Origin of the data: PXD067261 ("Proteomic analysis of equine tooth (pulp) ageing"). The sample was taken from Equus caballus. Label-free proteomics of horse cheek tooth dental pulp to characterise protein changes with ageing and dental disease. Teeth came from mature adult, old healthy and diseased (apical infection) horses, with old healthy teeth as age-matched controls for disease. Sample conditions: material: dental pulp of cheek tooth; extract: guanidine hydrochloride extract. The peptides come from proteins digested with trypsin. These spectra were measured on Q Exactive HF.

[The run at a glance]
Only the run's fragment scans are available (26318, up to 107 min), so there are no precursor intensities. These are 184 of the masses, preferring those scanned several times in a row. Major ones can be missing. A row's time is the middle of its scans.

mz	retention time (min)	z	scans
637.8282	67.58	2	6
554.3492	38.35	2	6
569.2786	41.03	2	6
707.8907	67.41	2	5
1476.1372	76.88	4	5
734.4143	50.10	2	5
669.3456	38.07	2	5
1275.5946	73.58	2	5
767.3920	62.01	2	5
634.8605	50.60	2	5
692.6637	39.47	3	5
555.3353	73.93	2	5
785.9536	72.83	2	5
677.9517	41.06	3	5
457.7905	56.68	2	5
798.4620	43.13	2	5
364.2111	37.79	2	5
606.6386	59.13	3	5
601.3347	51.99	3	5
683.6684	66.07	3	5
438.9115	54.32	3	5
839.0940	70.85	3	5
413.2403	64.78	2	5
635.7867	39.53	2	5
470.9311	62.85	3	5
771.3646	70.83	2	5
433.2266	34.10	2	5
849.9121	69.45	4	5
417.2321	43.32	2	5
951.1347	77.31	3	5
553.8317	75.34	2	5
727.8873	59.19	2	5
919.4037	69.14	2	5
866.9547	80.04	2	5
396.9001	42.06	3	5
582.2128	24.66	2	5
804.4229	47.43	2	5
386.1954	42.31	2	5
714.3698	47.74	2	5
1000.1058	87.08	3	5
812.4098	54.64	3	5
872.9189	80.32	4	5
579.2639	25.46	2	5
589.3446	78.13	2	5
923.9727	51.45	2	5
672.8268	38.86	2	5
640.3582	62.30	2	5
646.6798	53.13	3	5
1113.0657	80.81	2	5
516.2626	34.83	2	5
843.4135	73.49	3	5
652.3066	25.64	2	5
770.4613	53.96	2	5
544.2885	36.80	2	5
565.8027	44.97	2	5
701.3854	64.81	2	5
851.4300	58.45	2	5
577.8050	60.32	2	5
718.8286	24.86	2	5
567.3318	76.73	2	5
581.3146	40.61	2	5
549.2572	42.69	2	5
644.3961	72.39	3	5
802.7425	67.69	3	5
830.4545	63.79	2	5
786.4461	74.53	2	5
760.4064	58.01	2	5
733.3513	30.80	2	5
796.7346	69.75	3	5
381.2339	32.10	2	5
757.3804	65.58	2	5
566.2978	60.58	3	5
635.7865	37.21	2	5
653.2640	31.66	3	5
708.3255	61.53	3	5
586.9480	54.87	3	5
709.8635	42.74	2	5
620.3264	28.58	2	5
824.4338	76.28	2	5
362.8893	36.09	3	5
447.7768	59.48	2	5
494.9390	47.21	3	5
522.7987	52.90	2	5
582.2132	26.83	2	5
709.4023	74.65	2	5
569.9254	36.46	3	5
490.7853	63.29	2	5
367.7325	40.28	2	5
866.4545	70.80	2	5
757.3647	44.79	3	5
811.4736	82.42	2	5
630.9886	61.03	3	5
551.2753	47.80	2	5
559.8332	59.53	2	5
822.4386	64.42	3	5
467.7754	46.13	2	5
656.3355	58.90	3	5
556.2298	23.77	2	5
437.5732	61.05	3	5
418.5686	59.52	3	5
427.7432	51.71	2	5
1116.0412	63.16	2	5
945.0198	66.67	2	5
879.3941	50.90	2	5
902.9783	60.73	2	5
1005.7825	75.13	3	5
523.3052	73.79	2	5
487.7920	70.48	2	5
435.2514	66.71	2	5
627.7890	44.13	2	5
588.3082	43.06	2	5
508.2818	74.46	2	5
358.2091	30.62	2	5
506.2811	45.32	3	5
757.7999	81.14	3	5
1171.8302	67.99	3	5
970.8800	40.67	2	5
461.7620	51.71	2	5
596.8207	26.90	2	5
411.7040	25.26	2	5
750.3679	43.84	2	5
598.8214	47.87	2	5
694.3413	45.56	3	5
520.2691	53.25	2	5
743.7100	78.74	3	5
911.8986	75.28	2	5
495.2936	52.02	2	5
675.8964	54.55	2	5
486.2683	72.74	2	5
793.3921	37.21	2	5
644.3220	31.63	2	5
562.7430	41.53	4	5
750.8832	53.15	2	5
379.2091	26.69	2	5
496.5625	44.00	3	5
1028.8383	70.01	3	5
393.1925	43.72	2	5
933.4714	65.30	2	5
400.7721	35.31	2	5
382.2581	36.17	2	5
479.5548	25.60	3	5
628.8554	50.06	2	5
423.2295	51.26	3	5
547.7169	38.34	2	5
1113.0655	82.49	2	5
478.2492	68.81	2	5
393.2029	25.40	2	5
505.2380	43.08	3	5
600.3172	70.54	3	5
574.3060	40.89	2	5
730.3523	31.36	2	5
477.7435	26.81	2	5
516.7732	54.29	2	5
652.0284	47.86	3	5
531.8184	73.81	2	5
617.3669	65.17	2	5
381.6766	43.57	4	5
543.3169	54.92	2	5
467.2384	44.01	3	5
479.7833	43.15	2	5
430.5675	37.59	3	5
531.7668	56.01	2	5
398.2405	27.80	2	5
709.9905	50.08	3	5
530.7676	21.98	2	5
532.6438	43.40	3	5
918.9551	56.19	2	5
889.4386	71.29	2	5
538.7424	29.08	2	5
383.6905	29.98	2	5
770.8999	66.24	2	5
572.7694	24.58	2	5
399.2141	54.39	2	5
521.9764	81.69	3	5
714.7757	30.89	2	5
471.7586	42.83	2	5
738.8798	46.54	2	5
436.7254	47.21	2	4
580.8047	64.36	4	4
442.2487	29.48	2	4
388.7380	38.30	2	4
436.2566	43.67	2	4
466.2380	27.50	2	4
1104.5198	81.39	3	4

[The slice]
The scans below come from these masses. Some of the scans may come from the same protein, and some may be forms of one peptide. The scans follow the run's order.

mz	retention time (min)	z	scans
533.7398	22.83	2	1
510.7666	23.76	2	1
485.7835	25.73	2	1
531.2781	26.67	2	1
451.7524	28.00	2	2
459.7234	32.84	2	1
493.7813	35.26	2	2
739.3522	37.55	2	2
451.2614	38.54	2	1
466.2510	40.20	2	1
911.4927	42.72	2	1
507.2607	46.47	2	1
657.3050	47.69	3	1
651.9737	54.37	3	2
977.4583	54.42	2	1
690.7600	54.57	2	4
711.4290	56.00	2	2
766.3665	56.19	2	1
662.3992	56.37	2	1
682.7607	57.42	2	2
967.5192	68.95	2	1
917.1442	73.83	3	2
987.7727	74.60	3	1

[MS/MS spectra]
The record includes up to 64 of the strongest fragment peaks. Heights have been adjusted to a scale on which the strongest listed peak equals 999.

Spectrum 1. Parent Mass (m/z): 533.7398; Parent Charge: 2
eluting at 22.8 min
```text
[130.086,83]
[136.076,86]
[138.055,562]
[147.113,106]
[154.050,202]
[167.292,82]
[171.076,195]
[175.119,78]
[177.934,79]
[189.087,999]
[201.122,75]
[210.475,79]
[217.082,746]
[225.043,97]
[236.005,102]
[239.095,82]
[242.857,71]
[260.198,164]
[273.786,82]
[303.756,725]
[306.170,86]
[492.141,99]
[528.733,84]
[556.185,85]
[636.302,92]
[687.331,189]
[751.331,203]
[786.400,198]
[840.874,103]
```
Annotated peaks: 147.11 y1, 260.20 y2, 636.30 y5, 751.33 y6, 217.08 b2, 130.09 y1-NH3, 687.33 y6-CH4SO, 786.40 y7-CH4SO, 189.09 a2, 492.14 internal-DM(+15.99)ND
Call: SEVDM(+15.99)NDIK (0.99)
Protein: Annexin A1 (ANXA1, Q8HZM6)

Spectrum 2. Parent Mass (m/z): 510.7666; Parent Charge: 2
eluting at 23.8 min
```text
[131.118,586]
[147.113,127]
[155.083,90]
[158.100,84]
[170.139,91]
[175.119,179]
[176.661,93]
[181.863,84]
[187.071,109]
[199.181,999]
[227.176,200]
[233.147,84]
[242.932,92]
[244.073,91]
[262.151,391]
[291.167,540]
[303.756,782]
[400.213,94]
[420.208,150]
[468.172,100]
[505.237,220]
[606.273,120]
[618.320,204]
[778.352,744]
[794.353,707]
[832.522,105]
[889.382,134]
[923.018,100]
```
Annotated peaks: 147.11 y1, 291.17 y3, 420.21 y4, 606.27 y6, 794.35 y8, 227.18 b2, 199.18 a2
Call: LLSTADESGK (0.99)
Protein: Tetraspanin (TSPAN8, H9H043)

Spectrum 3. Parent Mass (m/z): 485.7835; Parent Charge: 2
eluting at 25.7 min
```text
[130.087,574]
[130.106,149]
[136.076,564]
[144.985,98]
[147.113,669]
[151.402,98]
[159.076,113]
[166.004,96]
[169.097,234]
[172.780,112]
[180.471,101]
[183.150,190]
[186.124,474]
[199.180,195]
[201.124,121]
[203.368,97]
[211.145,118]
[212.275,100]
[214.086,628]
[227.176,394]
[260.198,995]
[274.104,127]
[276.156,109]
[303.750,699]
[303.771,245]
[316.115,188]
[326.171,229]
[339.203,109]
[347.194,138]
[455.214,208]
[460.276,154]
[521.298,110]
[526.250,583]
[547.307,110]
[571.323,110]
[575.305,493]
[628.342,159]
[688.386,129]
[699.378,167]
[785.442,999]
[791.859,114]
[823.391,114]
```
Annotated peaks: 147.11 y1, 260.20 y2, 460.28 y4, 575.31 y5, 688.39 y6, 785.44 y7, 186.12 b2, 130.09 y1-NH3, 169.10 b2-NH3, 183.15 internal-PL-CO, 211.15 internal-PL, 316.12 internal-DEA, 326.17 internal-PLD, 455.21 internal-PLDE, 526.25 internal-PLDEA
Call: GKPLDEALK (0.99)
Protein: Annexin A1 (ANXA1, Q8HZM6)
Likely interfering peptide: TGDAGPLGER/2 at m/z 486.74, with 159.08 b2, 274.10 b3, 571.32 y5, 628.34 y6, 699.38 y7

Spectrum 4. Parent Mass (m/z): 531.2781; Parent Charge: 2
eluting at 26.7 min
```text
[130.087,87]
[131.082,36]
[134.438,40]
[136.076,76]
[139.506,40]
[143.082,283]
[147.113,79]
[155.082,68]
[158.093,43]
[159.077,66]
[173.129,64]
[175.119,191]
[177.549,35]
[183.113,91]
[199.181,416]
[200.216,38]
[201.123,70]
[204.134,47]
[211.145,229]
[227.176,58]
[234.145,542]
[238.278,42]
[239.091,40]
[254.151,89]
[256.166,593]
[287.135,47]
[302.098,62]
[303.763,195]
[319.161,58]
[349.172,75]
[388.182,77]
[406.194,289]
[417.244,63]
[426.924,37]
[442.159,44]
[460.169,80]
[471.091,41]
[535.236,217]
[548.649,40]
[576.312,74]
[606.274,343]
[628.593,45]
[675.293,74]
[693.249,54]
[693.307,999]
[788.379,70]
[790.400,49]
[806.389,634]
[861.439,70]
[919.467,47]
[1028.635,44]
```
Annotated peaks: 147.11 y1, 234.15 y2, 349.17 y3, 406.19 y4, 535.24 y5, 606.27 y6, 693.31 y7, 806.39 y8, 919.47 y9, 143.08 b2, 256.17 b3, 130.09 y1-NH3, 388.18 y4-H2O, 675.29 y7-H2O, 788.38 y8-H2O, 131.08 internal-SA-CO, 159.08 internal-SA, 173.13 internal-IS-CO, 183.11 internal-IS-H2O, 199.18 internal-II-CO, 201.12 internal-IS, 227.18 internal-II, 302.10 internal-EGD
Call: AAIISAEGDSK (0.99)
Protein: Prohibitin (PHB1, A0A3Q2H5B0)

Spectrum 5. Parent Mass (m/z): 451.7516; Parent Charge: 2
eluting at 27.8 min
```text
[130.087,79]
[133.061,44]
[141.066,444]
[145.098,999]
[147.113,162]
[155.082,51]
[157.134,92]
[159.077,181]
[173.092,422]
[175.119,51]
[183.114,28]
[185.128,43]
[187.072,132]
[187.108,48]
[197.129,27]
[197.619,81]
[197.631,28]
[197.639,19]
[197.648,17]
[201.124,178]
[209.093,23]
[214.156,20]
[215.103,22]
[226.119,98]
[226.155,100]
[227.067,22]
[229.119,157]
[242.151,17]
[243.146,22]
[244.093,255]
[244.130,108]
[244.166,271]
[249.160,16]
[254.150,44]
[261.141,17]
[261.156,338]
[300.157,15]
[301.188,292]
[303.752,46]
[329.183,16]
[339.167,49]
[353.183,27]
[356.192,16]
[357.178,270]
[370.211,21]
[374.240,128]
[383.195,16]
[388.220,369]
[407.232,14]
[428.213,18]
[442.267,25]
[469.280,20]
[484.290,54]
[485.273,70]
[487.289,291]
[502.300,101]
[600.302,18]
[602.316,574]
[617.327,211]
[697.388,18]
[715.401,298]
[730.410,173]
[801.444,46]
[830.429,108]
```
Annotated peaks: 147.11 y1, 261.16 y2, 374.24 y3, 502.30 y4, 617.33 y5, 730.41 y6, 801.44 y7, 173.09 b2, 130.09 y1-NH3, 243.15 y2-H2O, 244.13 y2-NH3, 484.29 y4-H2O, 485.27 y4-NH3, 600.30 y5-NH3, 155.08 b2-H2O, 383.20 b4-H2O, 145.10 a2, 300.16 internal-ALD, 356.19 internal-QIN, 357.18 internal-LDQ, 428.21 internal-ALDQ
Call: TALDQINK (0.99)
Protein: Histidine-rich glycoprotein (hrg, A0A915VF08)

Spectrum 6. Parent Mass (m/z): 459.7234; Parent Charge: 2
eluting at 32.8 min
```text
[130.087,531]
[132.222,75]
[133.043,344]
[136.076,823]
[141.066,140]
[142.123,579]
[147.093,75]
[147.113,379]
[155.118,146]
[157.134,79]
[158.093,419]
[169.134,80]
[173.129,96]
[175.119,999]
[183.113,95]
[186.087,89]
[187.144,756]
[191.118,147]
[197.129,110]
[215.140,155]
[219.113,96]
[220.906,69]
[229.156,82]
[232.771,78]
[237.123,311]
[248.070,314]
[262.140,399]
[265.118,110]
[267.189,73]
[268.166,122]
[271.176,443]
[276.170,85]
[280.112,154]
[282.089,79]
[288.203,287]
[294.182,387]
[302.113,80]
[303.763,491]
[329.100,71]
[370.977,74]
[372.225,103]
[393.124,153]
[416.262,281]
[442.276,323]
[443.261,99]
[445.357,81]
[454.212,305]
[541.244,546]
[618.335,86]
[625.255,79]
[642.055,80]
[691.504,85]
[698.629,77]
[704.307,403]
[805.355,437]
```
Annotated peaks: 147.11 y1, 294.18 y2, 454.21 y3, 541.24 y4, 704.31 y5, 805.36 y6, 215.14 b2, 130.09 y1-NH3, 276.17 y2-H2O, 197.13 b2-H2O, 187.14 a2, 133.04 imm. C(cam), 136.08 imm. Y
Call: ITYSC(+57.02)FK (0.99)
Protein: Complement component 4 binding protein alpha (C4BPA, A0A3Q2HVB6)

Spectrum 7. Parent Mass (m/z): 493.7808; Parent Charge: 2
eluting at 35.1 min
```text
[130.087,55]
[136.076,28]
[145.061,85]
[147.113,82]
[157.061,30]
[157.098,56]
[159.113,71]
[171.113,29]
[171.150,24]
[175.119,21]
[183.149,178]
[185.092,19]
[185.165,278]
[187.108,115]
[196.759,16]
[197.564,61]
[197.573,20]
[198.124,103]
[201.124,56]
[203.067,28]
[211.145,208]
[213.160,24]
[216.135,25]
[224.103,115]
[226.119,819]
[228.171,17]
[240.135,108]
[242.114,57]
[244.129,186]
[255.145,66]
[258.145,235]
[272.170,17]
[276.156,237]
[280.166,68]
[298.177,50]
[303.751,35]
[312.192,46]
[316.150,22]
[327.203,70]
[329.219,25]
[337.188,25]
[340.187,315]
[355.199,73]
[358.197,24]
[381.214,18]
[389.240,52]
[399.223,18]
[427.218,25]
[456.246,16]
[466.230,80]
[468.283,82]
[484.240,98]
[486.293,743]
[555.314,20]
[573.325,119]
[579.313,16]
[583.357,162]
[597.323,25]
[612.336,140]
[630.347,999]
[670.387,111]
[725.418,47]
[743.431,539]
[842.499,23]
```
Annotated peaks: 147.11 y1, 276.16 y2, 389.24 y3, 486.29 y4, 573.33 y5, 630.35 y6, 743.43 y7, 842.50 y8, 145.06 b2, 244.13 b3, 130.09 y1-NH3, 258.15 y2-H2O, 468.28 y4-H2O, 555.31 y5-H2O, 612.34 y6-H2O, 725.42 y7-H2O, 226.12 b3-H2O, 216.14 a3, 157.10 internal-SP-CO, 159.11 internal-SV-CO, 171.11 internal-IG, 183.15 internal-PL-CO, 185.09 internal-SP, 185.17 internal-VI-CO, 187.11 internal-SV, 211.15 internal-PL, 213.16 internal-VI, 224.10 internal-GSP-H2O, 242.11 internal-GSP, 280.17 internal-SPL-H2O, 298.18 internal-SPL, 340.19 internal-PLE, 355.20 internal-IGSP, 427.22 internal-SPLE
Call: GSVIGSPLEK (0.99)
Protein: Fetuin B (FETUB, F6RRV1)

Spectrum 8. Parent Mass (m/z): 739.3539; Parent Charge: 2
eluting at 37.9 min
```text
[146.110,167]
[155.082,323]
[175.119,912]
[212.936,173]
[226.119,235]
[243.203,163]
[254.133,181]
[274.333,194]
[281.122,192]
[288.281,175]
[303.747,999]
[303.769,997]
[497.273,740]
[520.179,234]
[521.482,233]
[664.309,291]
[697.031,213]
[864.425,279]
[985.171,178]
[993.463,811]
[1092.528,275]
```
Annotated peaks: 175.12 y1, 664.31 y5, 864.43 y7, 993.46 y8, 1092.53 y9, 155.08 b2, 281.12 b4-H2O
Call: GPSGSVESLEVTC(+57.02)R (0.90)
Protein: Glutamine--tRNA ligase (QARS1, F6WN90)

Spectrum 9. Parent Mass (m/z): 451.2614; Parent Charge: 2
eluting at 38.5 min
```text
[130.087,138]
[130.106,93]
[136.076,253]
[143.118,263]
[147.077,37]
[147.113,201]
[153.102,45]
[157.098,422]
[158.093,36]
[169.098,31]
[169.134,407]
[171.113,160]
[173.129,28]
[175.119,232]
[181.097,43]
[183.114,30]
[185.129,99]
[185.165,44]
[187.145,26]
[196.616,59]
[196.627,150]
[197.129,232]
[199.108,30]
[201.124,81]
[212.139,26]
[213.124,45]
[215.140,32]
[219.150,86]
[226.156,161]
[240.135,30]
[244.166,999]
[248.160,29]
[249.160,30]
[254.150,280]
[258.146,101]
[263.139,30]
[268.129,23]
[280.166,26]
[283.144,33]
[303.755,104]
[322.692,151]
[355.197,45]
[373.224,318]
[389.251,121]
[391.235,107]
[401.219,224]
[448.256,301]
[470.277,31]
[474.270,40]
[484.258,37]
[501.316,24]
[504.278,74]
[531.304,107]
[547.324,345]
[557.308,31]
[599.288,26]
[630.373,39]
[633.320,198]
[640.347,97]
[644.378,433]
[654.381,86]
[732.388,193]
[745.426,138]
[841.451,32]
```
Annotated peaks: 147.11 y1, 244.17 y2, 391.24 y3, 448.26 y4, 547.32 y5, 644.38 y6, 322.69 y6++, 745.43 y7, 157.10 b2, 258.15 b3, 355.20 b4, 130.09 y1-NH3, 226.16 y2-H2O, 373.22 y3-H2O, 240.14 b3-H2O, 640.35 b7-H2O, 169.13 internal-PV-CO, 173.13 internal-VT-CO, 181.10 internal-TP-H2O, 183.11 internal-VT-H2O, 197.13 internal-PV, 199.11 internal-TP, 201.12 internal-VT, 254.15 internal-PVG, 401.22 internal-PVGF
Call: GVTPVGFPK (0.99)
Protein: Palladin (PALLD, A0A3Q2HKA8)
Likely interfering peptide: GLVEDTLR/2 at m/z 451.75, with 171.11 b2, 175.12 y1, 389.25 y3, 504.28 y4, 633.32 y5, 732.39 y6

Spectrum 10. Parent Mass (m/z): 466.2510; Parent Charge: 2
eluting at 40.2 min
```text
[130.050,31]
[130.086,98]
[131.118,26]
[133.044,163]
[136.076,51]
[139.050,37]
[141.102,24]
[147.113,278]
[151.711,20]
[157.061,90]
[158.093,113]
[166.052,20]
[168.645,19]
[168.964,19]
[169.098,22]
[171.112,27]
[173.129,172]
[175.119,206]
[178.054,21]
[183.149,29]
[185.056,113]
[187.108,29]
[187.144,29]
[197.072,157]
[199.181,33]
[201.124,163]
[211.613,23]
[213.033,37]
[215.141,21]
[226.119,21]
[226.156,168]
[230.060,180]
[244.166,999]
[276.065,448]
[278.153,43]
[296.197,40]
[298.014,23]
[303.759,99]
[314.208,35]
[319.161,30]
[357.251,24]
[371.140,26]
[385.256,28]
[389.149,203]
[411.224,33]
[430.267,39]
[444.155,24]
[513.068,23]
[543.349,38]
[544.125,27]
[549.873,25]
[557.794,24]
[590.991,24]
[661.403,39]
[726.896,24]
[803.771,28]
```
Annotated peaks: 147.11 y1, 244.17 y2, 430.27 y4, 543.35 y5, 276.07 b2, 389.15 b3, 130.09 y1-NH3, 226.16 y2-H2O, 371.14 b3-H2O, 133.04 a1, 169.10 internal-SV-H2O, 173.13 internal-IS-CO, 187.11 internal-SV, 201.12 internal-IS, 296.20 internal-LIS-H2O, 314.21 internal-LIS
Call: C(+57.02)DLISVPK (0.98)
Protein: Coronin (CORO1C, A0A3Q2IEP2)

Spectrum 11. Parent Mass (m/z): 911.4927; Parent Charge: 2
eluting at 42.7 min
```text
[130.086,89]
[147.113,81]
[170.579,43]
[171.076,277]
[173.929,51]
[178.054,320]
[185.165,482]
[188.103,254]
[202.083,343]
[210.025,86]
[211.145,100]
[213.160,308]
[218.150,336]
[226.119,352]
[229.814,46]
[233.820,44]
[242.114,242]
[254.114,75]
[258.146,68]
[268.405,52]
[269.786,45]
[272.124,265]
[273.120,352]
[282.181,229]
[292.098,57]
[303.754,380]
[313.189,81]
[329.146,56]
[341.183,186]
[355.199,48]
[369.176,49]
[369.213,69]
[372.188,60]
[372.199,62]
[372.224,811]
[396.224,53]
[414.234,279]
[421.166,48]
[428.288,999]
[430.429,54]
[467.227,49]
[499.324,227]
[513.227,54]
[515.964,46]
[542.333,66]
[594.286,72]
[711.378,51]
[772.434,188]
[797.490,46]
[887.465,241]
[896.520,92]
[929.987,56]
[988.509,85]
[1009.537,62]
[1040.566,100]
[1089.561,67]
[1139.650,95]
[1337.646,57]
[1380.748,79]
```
Annotated peaks: 147.11 y1, 372.22 y3, 542.33 y5, 896.52 y9, 1040.57 y11, 1139.65 y12, 1380.75 y15, 341.18 b4, 1337.65 b16, 130.09 y1-NH3, 258.15 y2-NH3, 355.20 y3-NH3, 594.29 b7-H2O, 313.19 a4
Call: GLP(+15.99)GTP(+15.99)GAVGSP(+15.99)GIAGIPQK (0.35) / other (0.65)
Protein: Collagen type IV alpha 2 chain (COL4A2, F6Q0M8), if the peptide is right

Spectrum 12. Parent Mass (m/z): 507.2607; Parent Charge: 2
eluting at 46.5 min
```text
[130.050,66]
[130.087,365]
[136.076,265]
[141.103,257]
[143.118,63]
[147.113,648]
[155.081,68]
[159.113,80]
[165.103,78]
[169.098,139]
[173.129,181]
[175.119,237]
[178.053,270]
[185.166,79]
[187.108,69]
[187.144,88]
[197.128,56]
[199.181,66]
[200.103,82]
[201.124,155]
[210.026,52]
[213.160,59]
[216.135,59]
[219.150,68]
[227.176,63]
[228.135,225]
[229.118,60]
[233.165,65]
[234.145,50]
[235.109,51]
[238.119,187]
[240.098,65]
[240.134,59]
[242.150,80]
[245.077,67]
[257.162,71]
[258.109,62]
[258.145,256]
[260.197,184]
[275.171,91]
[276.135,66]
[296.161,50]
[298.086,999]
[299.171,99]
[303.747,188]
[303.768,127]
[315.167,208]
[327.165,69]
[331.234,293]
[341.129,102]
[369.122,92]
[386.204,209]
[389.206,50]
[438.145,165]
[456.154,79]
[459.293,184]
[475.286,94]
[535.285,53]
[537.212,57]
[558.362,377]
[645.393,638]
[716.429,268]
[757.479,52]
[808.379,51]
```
Annotated peaks: 147.11 y1, 260.20 y2, 331.23 y3, 459.29 y4, 558.36 y5, 645.39 y6, 716.43 y7, 298.09 b3, 369.12 b4, 456.15 b5, 130.09 y1-NH3, 438.15 b5-H2O, 537.21 b6-H2O, 341.13 a4, 141.10 internal-PA-CO, 155.08 internal-GP, 159.11 internal-SV-CO, 169.10 internal-PA, 187.11 internal-SV, 200.10 internal-QA, 228.14 internal-VQ, 240.13 internal-ASV-H2O, 258.15 internal-ASV, 299.17 internal-VQA, 315.17 internal-SVQ, 386.20 internal-ASVQ
Call: C(+39.99)GPASVQALK (0.70) / other (0.30)
Protein: Coagulation factor XIII A chain (F13A1, F6UZI2), if the peptide is right

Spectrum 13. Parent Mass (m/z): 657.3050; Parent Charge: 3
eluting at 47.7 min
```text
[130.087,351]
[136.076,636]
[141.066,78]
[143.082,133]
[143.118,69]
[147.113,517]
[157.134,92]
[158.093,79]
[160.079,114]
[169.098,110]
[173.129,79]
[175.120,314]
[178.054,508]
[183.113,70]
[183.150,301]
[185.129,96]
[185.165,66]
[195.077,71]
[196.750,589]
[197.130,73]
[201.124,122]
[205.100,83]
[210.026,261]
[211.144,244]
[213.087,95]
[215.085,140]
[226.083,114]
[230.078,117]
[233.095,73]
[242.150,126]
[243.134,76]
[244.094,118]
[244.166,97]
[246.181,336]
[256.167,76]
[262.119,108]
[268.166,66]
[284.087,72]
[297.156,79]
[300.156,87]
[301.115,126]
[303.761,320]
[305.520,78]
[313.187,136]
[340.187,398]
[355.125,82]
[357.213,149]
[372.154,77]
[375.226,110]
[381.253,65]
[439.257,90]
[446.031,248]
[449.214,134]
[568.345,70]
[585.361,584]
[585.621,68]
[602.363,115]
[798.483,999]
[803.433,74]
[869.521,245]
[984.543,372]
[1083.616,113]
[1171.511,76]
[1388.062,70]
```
Annotated peaks: 147.11 y1, 246.18 y2, 375.23 y3, 585.36 y5, 803.43 y7, 143.08 b2, 372.15 b4, 130.09 y1-NH3, 357.21 y3-H2O, 355.13 b4-NH3, 244.09 internal-DAG, 301.12 internal-AND, 340.19 internal-PIE, 439.26 internal-PIEV, 136.08 imm. Y
Call: AANDAGYFNNEM(+15.99)APIEVK (0.90)
Protein: Mitochondrial 3-ketoacyl-CoA thiolase-like protein (ACAA2, K9K2H8)

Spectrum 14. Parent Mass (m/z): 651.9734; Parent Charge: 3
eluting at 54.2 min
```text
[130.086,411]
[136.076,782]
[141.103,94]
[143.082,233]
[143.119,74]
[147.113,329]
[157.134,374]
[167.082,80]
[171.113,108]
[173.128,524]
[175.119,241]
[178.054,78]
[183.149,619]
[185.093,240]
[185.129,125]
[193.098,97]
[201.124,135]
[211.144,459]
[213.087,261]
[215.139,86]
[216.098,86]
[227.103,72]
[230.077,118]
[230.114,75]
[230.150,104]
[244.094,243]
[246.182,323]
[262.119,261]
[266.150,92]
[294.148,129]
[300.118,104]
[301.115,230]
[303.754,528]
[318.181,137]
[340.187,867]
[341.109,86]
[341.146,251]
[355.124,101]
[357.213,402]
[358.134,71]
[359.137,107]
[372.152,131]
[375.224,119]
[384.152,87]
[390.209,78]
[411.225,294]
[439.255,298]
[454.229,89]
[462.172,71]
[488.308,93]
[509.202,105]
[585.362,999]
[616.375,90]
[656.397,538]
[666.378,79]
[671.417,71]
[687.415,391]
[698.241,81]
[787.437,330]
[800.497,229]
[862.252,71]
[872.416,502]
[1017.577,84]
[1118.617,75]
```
Compared with scan 13, this peptide measures about 15.99 Da lighter. Recurring here: that scan's b2, b4, y1, y2, y3 and y5. Moved by the same mass: that scan's y7 to 787.44.
Annotated peaks: 147.11 y1, 246.18 y2, 375.22 y3, 488.31 y4, 585.36 y5, 656.40 y6, 787.44 y7, 143.08 b2, 372.15 b4, 130.09 y1-NH3, 357.21 y3-H2O, 355.12 b4-NH3, 244.09 internal-DAG, 301.12 internal-AND, 340.19 internal-PIE, 358.13 internal-NNE, 411.23 internal-APIE, 439.26 internal-PIEV, 136.08 imm. Y
Call: AANDAGYFNNEMAPIEVK (0.99)
Protein: Mitochondrial 3-ketoacyl-CoA thiolase-like protein (ACAA2, K9K2H8)
Likely interfering peptide: ALTSEIALLQSR/2 at m/z 651.38, with 175.12 y1, 185.13 b2, 390.21 y3, 616.38 y5, 687.42 y6, 800.50 y7

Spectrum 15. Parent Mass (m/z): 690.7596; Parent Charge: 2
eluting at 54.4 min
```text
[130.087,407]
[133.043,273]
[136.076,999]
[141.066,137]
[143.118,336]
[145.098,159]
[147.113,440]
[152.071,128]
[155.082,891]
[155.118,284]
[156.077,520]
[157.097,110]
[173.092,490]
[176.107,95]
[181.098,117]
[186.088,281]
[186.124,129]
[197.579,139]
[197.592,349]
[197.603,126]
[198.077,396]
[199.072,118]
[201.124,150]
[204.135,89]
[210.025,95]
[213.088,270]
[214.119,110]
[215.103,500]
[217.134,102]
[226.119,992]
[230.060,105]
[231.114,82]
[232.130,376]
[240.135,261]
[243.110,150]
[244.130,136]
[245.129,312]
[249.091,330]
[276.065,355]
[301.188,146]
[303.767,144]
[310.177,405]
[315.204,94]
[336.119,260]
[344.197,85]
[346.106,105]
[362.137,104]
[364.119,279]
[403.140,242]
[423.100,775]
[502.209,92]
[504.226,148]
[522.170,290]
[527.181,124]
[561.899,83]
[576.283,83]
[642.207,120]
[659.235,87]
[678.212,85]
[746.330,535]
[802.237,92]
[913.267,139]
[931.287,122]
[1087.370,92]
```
Annotated peaks: 232.13 y2, 249.09 b2, 364.12 b3, 527.18 b4, 642.21 b5, 802.24 b6, 931.29 b7, 214.12 y2-H2O, 215.10 y2-NH3, 346.11 b3-H2O, 913.27 b7-H2O, 133.04 imm. C(cam), 136.08 imm. Y
Call: M(+15.99)TDYDC(+57.02)EFANV (0.99)
Protein: Dermatopontin (DPT, A0A9L0S8Y9)
Likely interfering peptide: C(+57.02)DM(+15.99)VLPFVC(+57.02)SH/2 at m/z 690.79, with 156.08 y1, 243.11 y2, 276.07 b2, 403.14 y3, 423.10 b3, 502.21 y4, 522.17 b4, 746.33 y6

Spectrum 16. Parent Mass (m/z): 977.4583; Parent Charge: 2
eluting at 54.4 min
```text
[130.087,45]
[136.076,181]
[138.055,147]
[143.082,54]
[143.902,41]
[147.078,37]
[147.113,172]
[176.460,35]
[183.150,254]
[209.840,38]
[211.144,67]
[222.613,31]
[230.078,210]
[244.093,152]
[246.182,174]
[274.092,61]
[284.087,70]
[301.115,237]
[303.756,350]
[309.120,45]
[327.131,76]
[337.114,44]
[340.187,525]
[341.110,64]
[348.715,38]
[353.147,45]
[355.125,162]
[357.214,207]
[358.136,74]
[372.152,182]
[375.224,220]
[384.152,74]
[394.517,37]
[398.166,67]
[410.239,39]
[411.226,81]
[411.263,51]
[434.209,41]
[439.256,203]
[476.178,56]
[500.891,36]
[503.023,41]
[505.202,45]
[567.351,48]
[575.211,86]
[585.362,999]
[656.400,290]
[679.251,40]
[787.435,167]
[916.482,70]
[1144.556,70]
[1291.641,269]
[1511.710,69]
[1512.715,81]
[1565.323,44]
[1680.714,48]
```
The same neutral mass as scan 14, in a different charge state and at about the same time. Shared peaks include scan 14's b2, b4, y1, y2, y3, y5, y6 and y7.
Annotated peaks: 147.11 y1, 246.18 y2, 375.22 y3, 585.36 y5, 656.40 y6, 787.44 y7, 916.48 y8, 1291.64 y11, 1511.71 y13, 143.08 b2, 372.15 b4, 130.09 y1-NH3, 357.21 y3-H2O, 567.35 y5-H2O, 355.13 b4-NH3, 183.15 internal-PI-CO, 211.14 internal-PI, 230.08 internal-ND, 244.09 internal-NE, 301.12 internal-AND, 340.19 internal-PIE, 358.14 internal-NNE, 411.23 internal-APIE, 439.26 internal-PIEV, 505.20 internal-FNNE, 136.08 imm. Y, 1512.72 y13 M+1
Call: AANDAGYFNNEMAPIEVK (0.99)
Protein: Mitochondrial 3-ketoacyl-CoA thiolase-like protein (ACAA2, K9K2H8)

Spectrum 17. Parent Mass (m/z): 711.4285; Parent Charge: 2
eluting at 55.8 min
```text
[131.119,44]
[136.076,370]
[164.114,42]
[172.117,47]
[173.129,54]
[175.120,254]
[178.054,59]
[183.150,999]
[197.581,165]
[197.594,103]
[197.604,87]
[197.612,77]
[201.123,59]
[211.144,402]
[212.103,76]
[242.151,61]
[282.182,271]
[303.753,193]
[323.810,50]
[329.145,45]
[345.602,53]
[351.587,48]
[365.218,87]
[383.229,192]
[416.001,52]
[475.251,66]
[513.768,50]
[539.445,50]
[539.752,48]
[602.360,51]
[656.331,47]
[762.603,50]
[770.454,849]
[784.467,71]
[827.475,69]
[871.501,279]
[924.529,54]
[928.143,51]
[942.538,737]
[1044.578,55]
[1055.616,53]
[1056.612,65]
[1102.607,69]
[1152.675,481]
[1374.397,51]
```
Annotated peaks: 175.12 y1, 602.36 y5, 770.45 y7, 871.50 y8, 942.54 y9, 1055.62 y10, 1152.68 y11, 924.53 y9-H2O, 282.18 internal-PIA, 383.23 internal-PIAT, 1056.61 y10 M+1
Call: VGIPIATPALTVNR (0.99)
Protein: Mitochondrial 3-ketoacyl-CoA thiolase-like protein (ACAA2, K9K2H8)

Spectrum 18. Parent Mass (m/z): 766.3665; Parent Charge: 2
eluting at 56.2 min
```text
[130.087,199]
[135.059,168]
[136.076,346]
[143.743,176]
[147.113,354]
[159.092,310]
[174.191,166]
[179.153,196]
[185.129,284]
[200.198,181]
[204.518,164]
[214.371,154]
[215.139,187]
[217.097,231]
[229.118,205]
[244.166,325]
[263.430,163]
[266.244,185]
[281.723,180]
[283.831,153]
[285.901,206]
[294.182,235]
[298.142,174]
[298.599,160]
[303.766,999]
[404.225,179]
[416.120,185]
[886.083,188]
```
Annotated peaks: nothing assigned
Call: not identified

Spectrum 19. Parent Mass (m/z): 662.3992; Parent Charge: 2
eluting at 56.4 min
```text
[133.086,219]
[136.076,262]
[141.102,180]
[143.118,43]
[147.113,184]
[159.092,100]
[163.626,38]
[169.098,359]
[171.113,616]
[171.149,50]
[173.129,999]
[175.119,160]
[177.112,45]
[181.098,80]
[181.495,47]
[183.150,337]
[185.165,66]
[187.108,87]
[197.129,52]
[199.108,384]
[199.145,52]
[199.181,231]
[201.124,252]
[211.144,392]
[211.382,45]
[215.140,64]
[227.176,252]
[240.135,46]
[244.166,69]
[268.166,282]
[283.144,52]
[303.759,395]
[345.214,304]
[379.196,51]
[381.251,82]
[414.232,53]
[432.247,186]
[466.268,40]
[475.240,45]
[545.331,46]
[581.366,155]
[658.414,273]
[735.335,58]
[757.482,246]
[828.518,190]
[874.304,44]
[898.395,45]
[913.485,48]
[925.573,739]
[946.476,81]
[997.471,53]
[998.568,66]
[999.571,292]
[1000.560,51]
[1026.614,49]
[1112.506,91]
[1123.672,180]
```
Annotated peaks: 147.11 y1, 345.21 y3, 432.25 y4, 545.33 y5, 658.41 y6, 757.48 y7, 828.52 y8, 925.57 y9, 1026.61 y10, 1123.67 y11, 201.12 b2, 414.23 y4-H2O, 173.13 a2, 268.17 internal-PAV, 381.25 internal-PAVL, 466.27 internal-PTPAV, 581.37 internal-PAVLLS
Call: SLPTPAVLLSPTK (0.99)
Protein: Palladin (PALLD, A0A3Q2HKA8)

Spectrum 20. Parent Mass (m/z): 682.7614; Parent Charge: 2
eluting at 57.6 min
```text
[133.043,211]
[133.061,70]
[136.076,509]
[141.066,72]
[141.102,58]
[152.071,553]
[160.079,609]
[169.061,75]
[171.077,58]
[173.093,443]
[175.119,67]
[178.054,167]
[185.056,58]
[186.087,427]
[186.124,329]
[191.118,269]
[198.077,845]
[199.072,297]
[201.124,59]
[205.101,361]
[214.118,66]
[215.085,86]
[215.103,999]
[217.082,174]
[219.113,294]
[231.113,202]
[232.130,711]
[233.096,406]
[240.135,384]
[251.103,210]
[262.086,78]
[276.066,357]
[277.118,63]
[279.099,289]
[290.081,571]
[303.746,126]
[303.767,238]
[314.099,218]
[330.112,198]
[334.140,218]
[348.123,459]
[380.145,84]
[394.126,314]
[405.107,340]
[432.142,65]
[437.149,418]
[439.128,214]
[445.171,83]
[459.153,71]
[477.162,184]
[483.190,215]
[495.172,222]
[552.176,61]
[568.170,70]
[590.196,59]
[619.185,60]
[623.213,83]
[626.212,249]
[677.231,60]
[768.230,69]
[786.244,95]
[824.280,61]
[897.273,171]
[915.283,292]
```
Relative to scan 15, this peptide measures about 16.00 Da lighter. Shared peaks include that scan's y2. Moved by the same mass: that scan's b2 to 233.10, b3 to 348.12, b5 to 626.21, b6 to 786.24, b7 to 915.28.
Annotated peaks: 232.13 y2, 233.10 b2, 348.12 b3, 626.21 b5, 786.24 b6, 915.28 b7, 214.12 y2-H2O, 215.10 y2-NH3, 215.09 b2-H2O, 330.11 b3-H2O, 768.23 b6-H2O, 897.27 b7-H2O, 205.10 a2, 380.15 internal-TDY, 394.13 internal-DYD, 405.11 internal-DC(+57.02)E, 437.15 internal-C(+57.02)EF, 439.13 internal-YDC(+57.02), 495.17 internal-TDYD, 552.18 internal-DC(+57.02)EF, 568.17 internal-YDC(+57.02)E, 133.04 imm. C(cam), 136.08 imm. Y
Call: MTDYDC(+57.02)EFANV (0.99)
Protein: Dermatopontin (DPT, A0A9L0S8Y9)

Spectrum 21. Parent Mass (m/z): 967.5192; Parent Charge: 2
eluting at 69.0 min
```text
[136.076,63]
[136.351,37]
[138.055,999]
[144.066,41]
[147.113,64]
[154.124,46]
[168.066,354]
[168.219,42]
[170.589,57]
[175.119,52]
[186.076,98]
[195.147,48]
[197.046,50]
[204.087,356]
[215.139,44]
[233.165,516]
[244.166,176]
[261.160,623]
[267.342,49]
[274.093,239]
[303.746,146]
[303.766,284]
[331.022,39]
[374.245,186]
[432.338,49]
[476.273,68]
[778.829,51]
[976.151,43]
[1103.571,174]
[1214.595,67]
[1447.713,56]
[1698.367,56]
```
Annotated peaks: 147.11 y1, 476.27 y4, 1103.57 y10, 1447.71 y13, 261.16 b2, 374.25 b3, 233.17 a2
Call: FIILSQEGPLC(+57.02)SLSIEK (0.90)
Protein: Myosin light chain kinase, smooth muscle (MYLK, A0A3Q2H2B2)

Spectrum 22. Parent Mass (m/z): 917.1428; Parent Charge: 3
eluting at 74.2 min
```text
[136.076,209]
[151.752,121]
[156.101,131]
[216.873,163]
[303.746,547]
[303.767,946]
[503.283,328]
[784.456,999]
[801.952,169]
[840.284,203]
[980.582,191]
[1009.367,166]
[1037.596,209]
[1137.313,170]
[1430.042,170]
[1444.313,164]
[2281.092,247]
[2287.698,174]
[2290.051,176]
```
Annotated peaks: 503.28 y5, 784.46 y8, 980.58 y10, 1037.60 y11, 136.08 imm. Y
Call: IVGYFVSGC(+57.02)DPSLM(+15.99)GIGPVPAIN(+0.98)GALK (0.40) / IVGYFVSGC(+57.02)DP(+15.99)SLMGIGPVPAIN(+0.98)GALK (0.15) / other (0.45)
Localization is not certain.
Protein: Mitochondrial 3-ketoacyl-CoA thiolase-like protein (ACAA2, K9K2H8), if the peptide is right

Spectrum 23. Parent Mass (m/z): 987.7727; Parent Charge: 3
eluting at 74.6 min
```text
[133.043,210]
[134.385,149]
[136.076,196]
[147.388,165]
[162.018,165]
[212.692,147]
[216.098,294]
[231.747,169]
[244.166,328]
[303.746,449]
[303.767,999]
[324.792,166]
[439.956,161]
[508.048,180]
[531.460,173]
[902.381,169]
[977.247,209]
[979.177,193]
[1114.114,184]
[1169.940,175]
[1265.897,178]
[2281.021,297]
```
Annotated peaks: nothing assigned
Call: no reliable match

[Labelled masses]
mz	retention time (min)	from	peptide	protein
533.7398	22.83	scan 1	SEVDM(+15.99)NDIK	ANXA1
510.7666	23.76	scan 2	LLSTADESGK	TSPAN8
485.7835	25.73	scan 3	GKPLDEALK	ANXA1
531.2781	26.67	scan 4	AAIISAEGDSK	PHB1
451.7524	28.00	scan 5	TALDQINK	hrg
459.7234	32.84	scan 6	ITYSC(+57.02)FK	C4BPA
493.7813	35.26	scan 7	GSVIGSPLEK	FETUB
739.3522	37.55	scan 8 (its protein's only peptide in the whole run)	GPSGSVESLEVTC(+57.02)R	QARS1 (rests on one peptide)
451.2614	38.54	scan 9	GVTPVGFPK	PALLD
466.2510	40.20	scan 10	C(+57.02)DLISVPK	CORO1C
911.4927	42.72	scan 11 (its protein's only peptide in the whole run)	GLP(+15.99)GTP(+15.99)GAVGSP(+15.99)GIAGIPQK (only a guess)	COL4A2, if the peptide is right (rests on one peptide)
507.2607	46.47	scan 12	C(+39.99)GPASVQALK (uncertain)	F13A1, if the peptide is right
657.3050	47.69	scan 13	AANDAGYFNNEM(+15.99)APIEVK	ACAA2
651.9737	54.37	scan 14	AANDAGYFNNEMAPIEVK	ACAA2
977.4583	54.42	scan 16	AANDAGYFNNEMAPIEVK	ACAA2
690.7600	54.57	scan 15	M(+15.99)TDYDC(+57.02)EFANV	DPT
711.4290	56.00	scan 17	VGIPIATPALTVNR	ACAA2
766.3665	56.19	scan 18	unlabelled	-
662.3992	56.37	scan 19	SLPTPAVLLSPTK	PALLD
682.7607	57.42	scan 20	MTDYDC(+57.02)EFANV	DPT
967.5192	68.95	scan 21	FIILSQEGPLC(+57.02)SLSIEK	MYLK
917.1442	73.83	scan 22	IVGYFVSGC(+57.02)DPSLM(+15.99)GIGPVPAIN(+0.98)GALK (only a guess)	ACAA2, if the peptide is right
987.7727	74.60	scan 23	unlabelled	-

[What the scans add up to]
- Scans 1 and 3: 2 peptides of Annexin A1 (ANXA1, Q8HZM6). These scans cover residues 89-97 and 304-312 of its 346 residues.
- Scans 9 and 19: 2 peptides of Palladin (PALLD, A0A3Q2HKA8). These scans cover residues 693-705 and 924-932 of its 1449 residues.
- Scans 13, 14, 16 and 17: 2 peptides of Mitochondrial 3-ketoacyl-CoA thiolase-like protein (ACAA2, K9K2H8). These scans cover residues 77-90 and 192-209 of its 397 residues. Scan 22 may belong here too.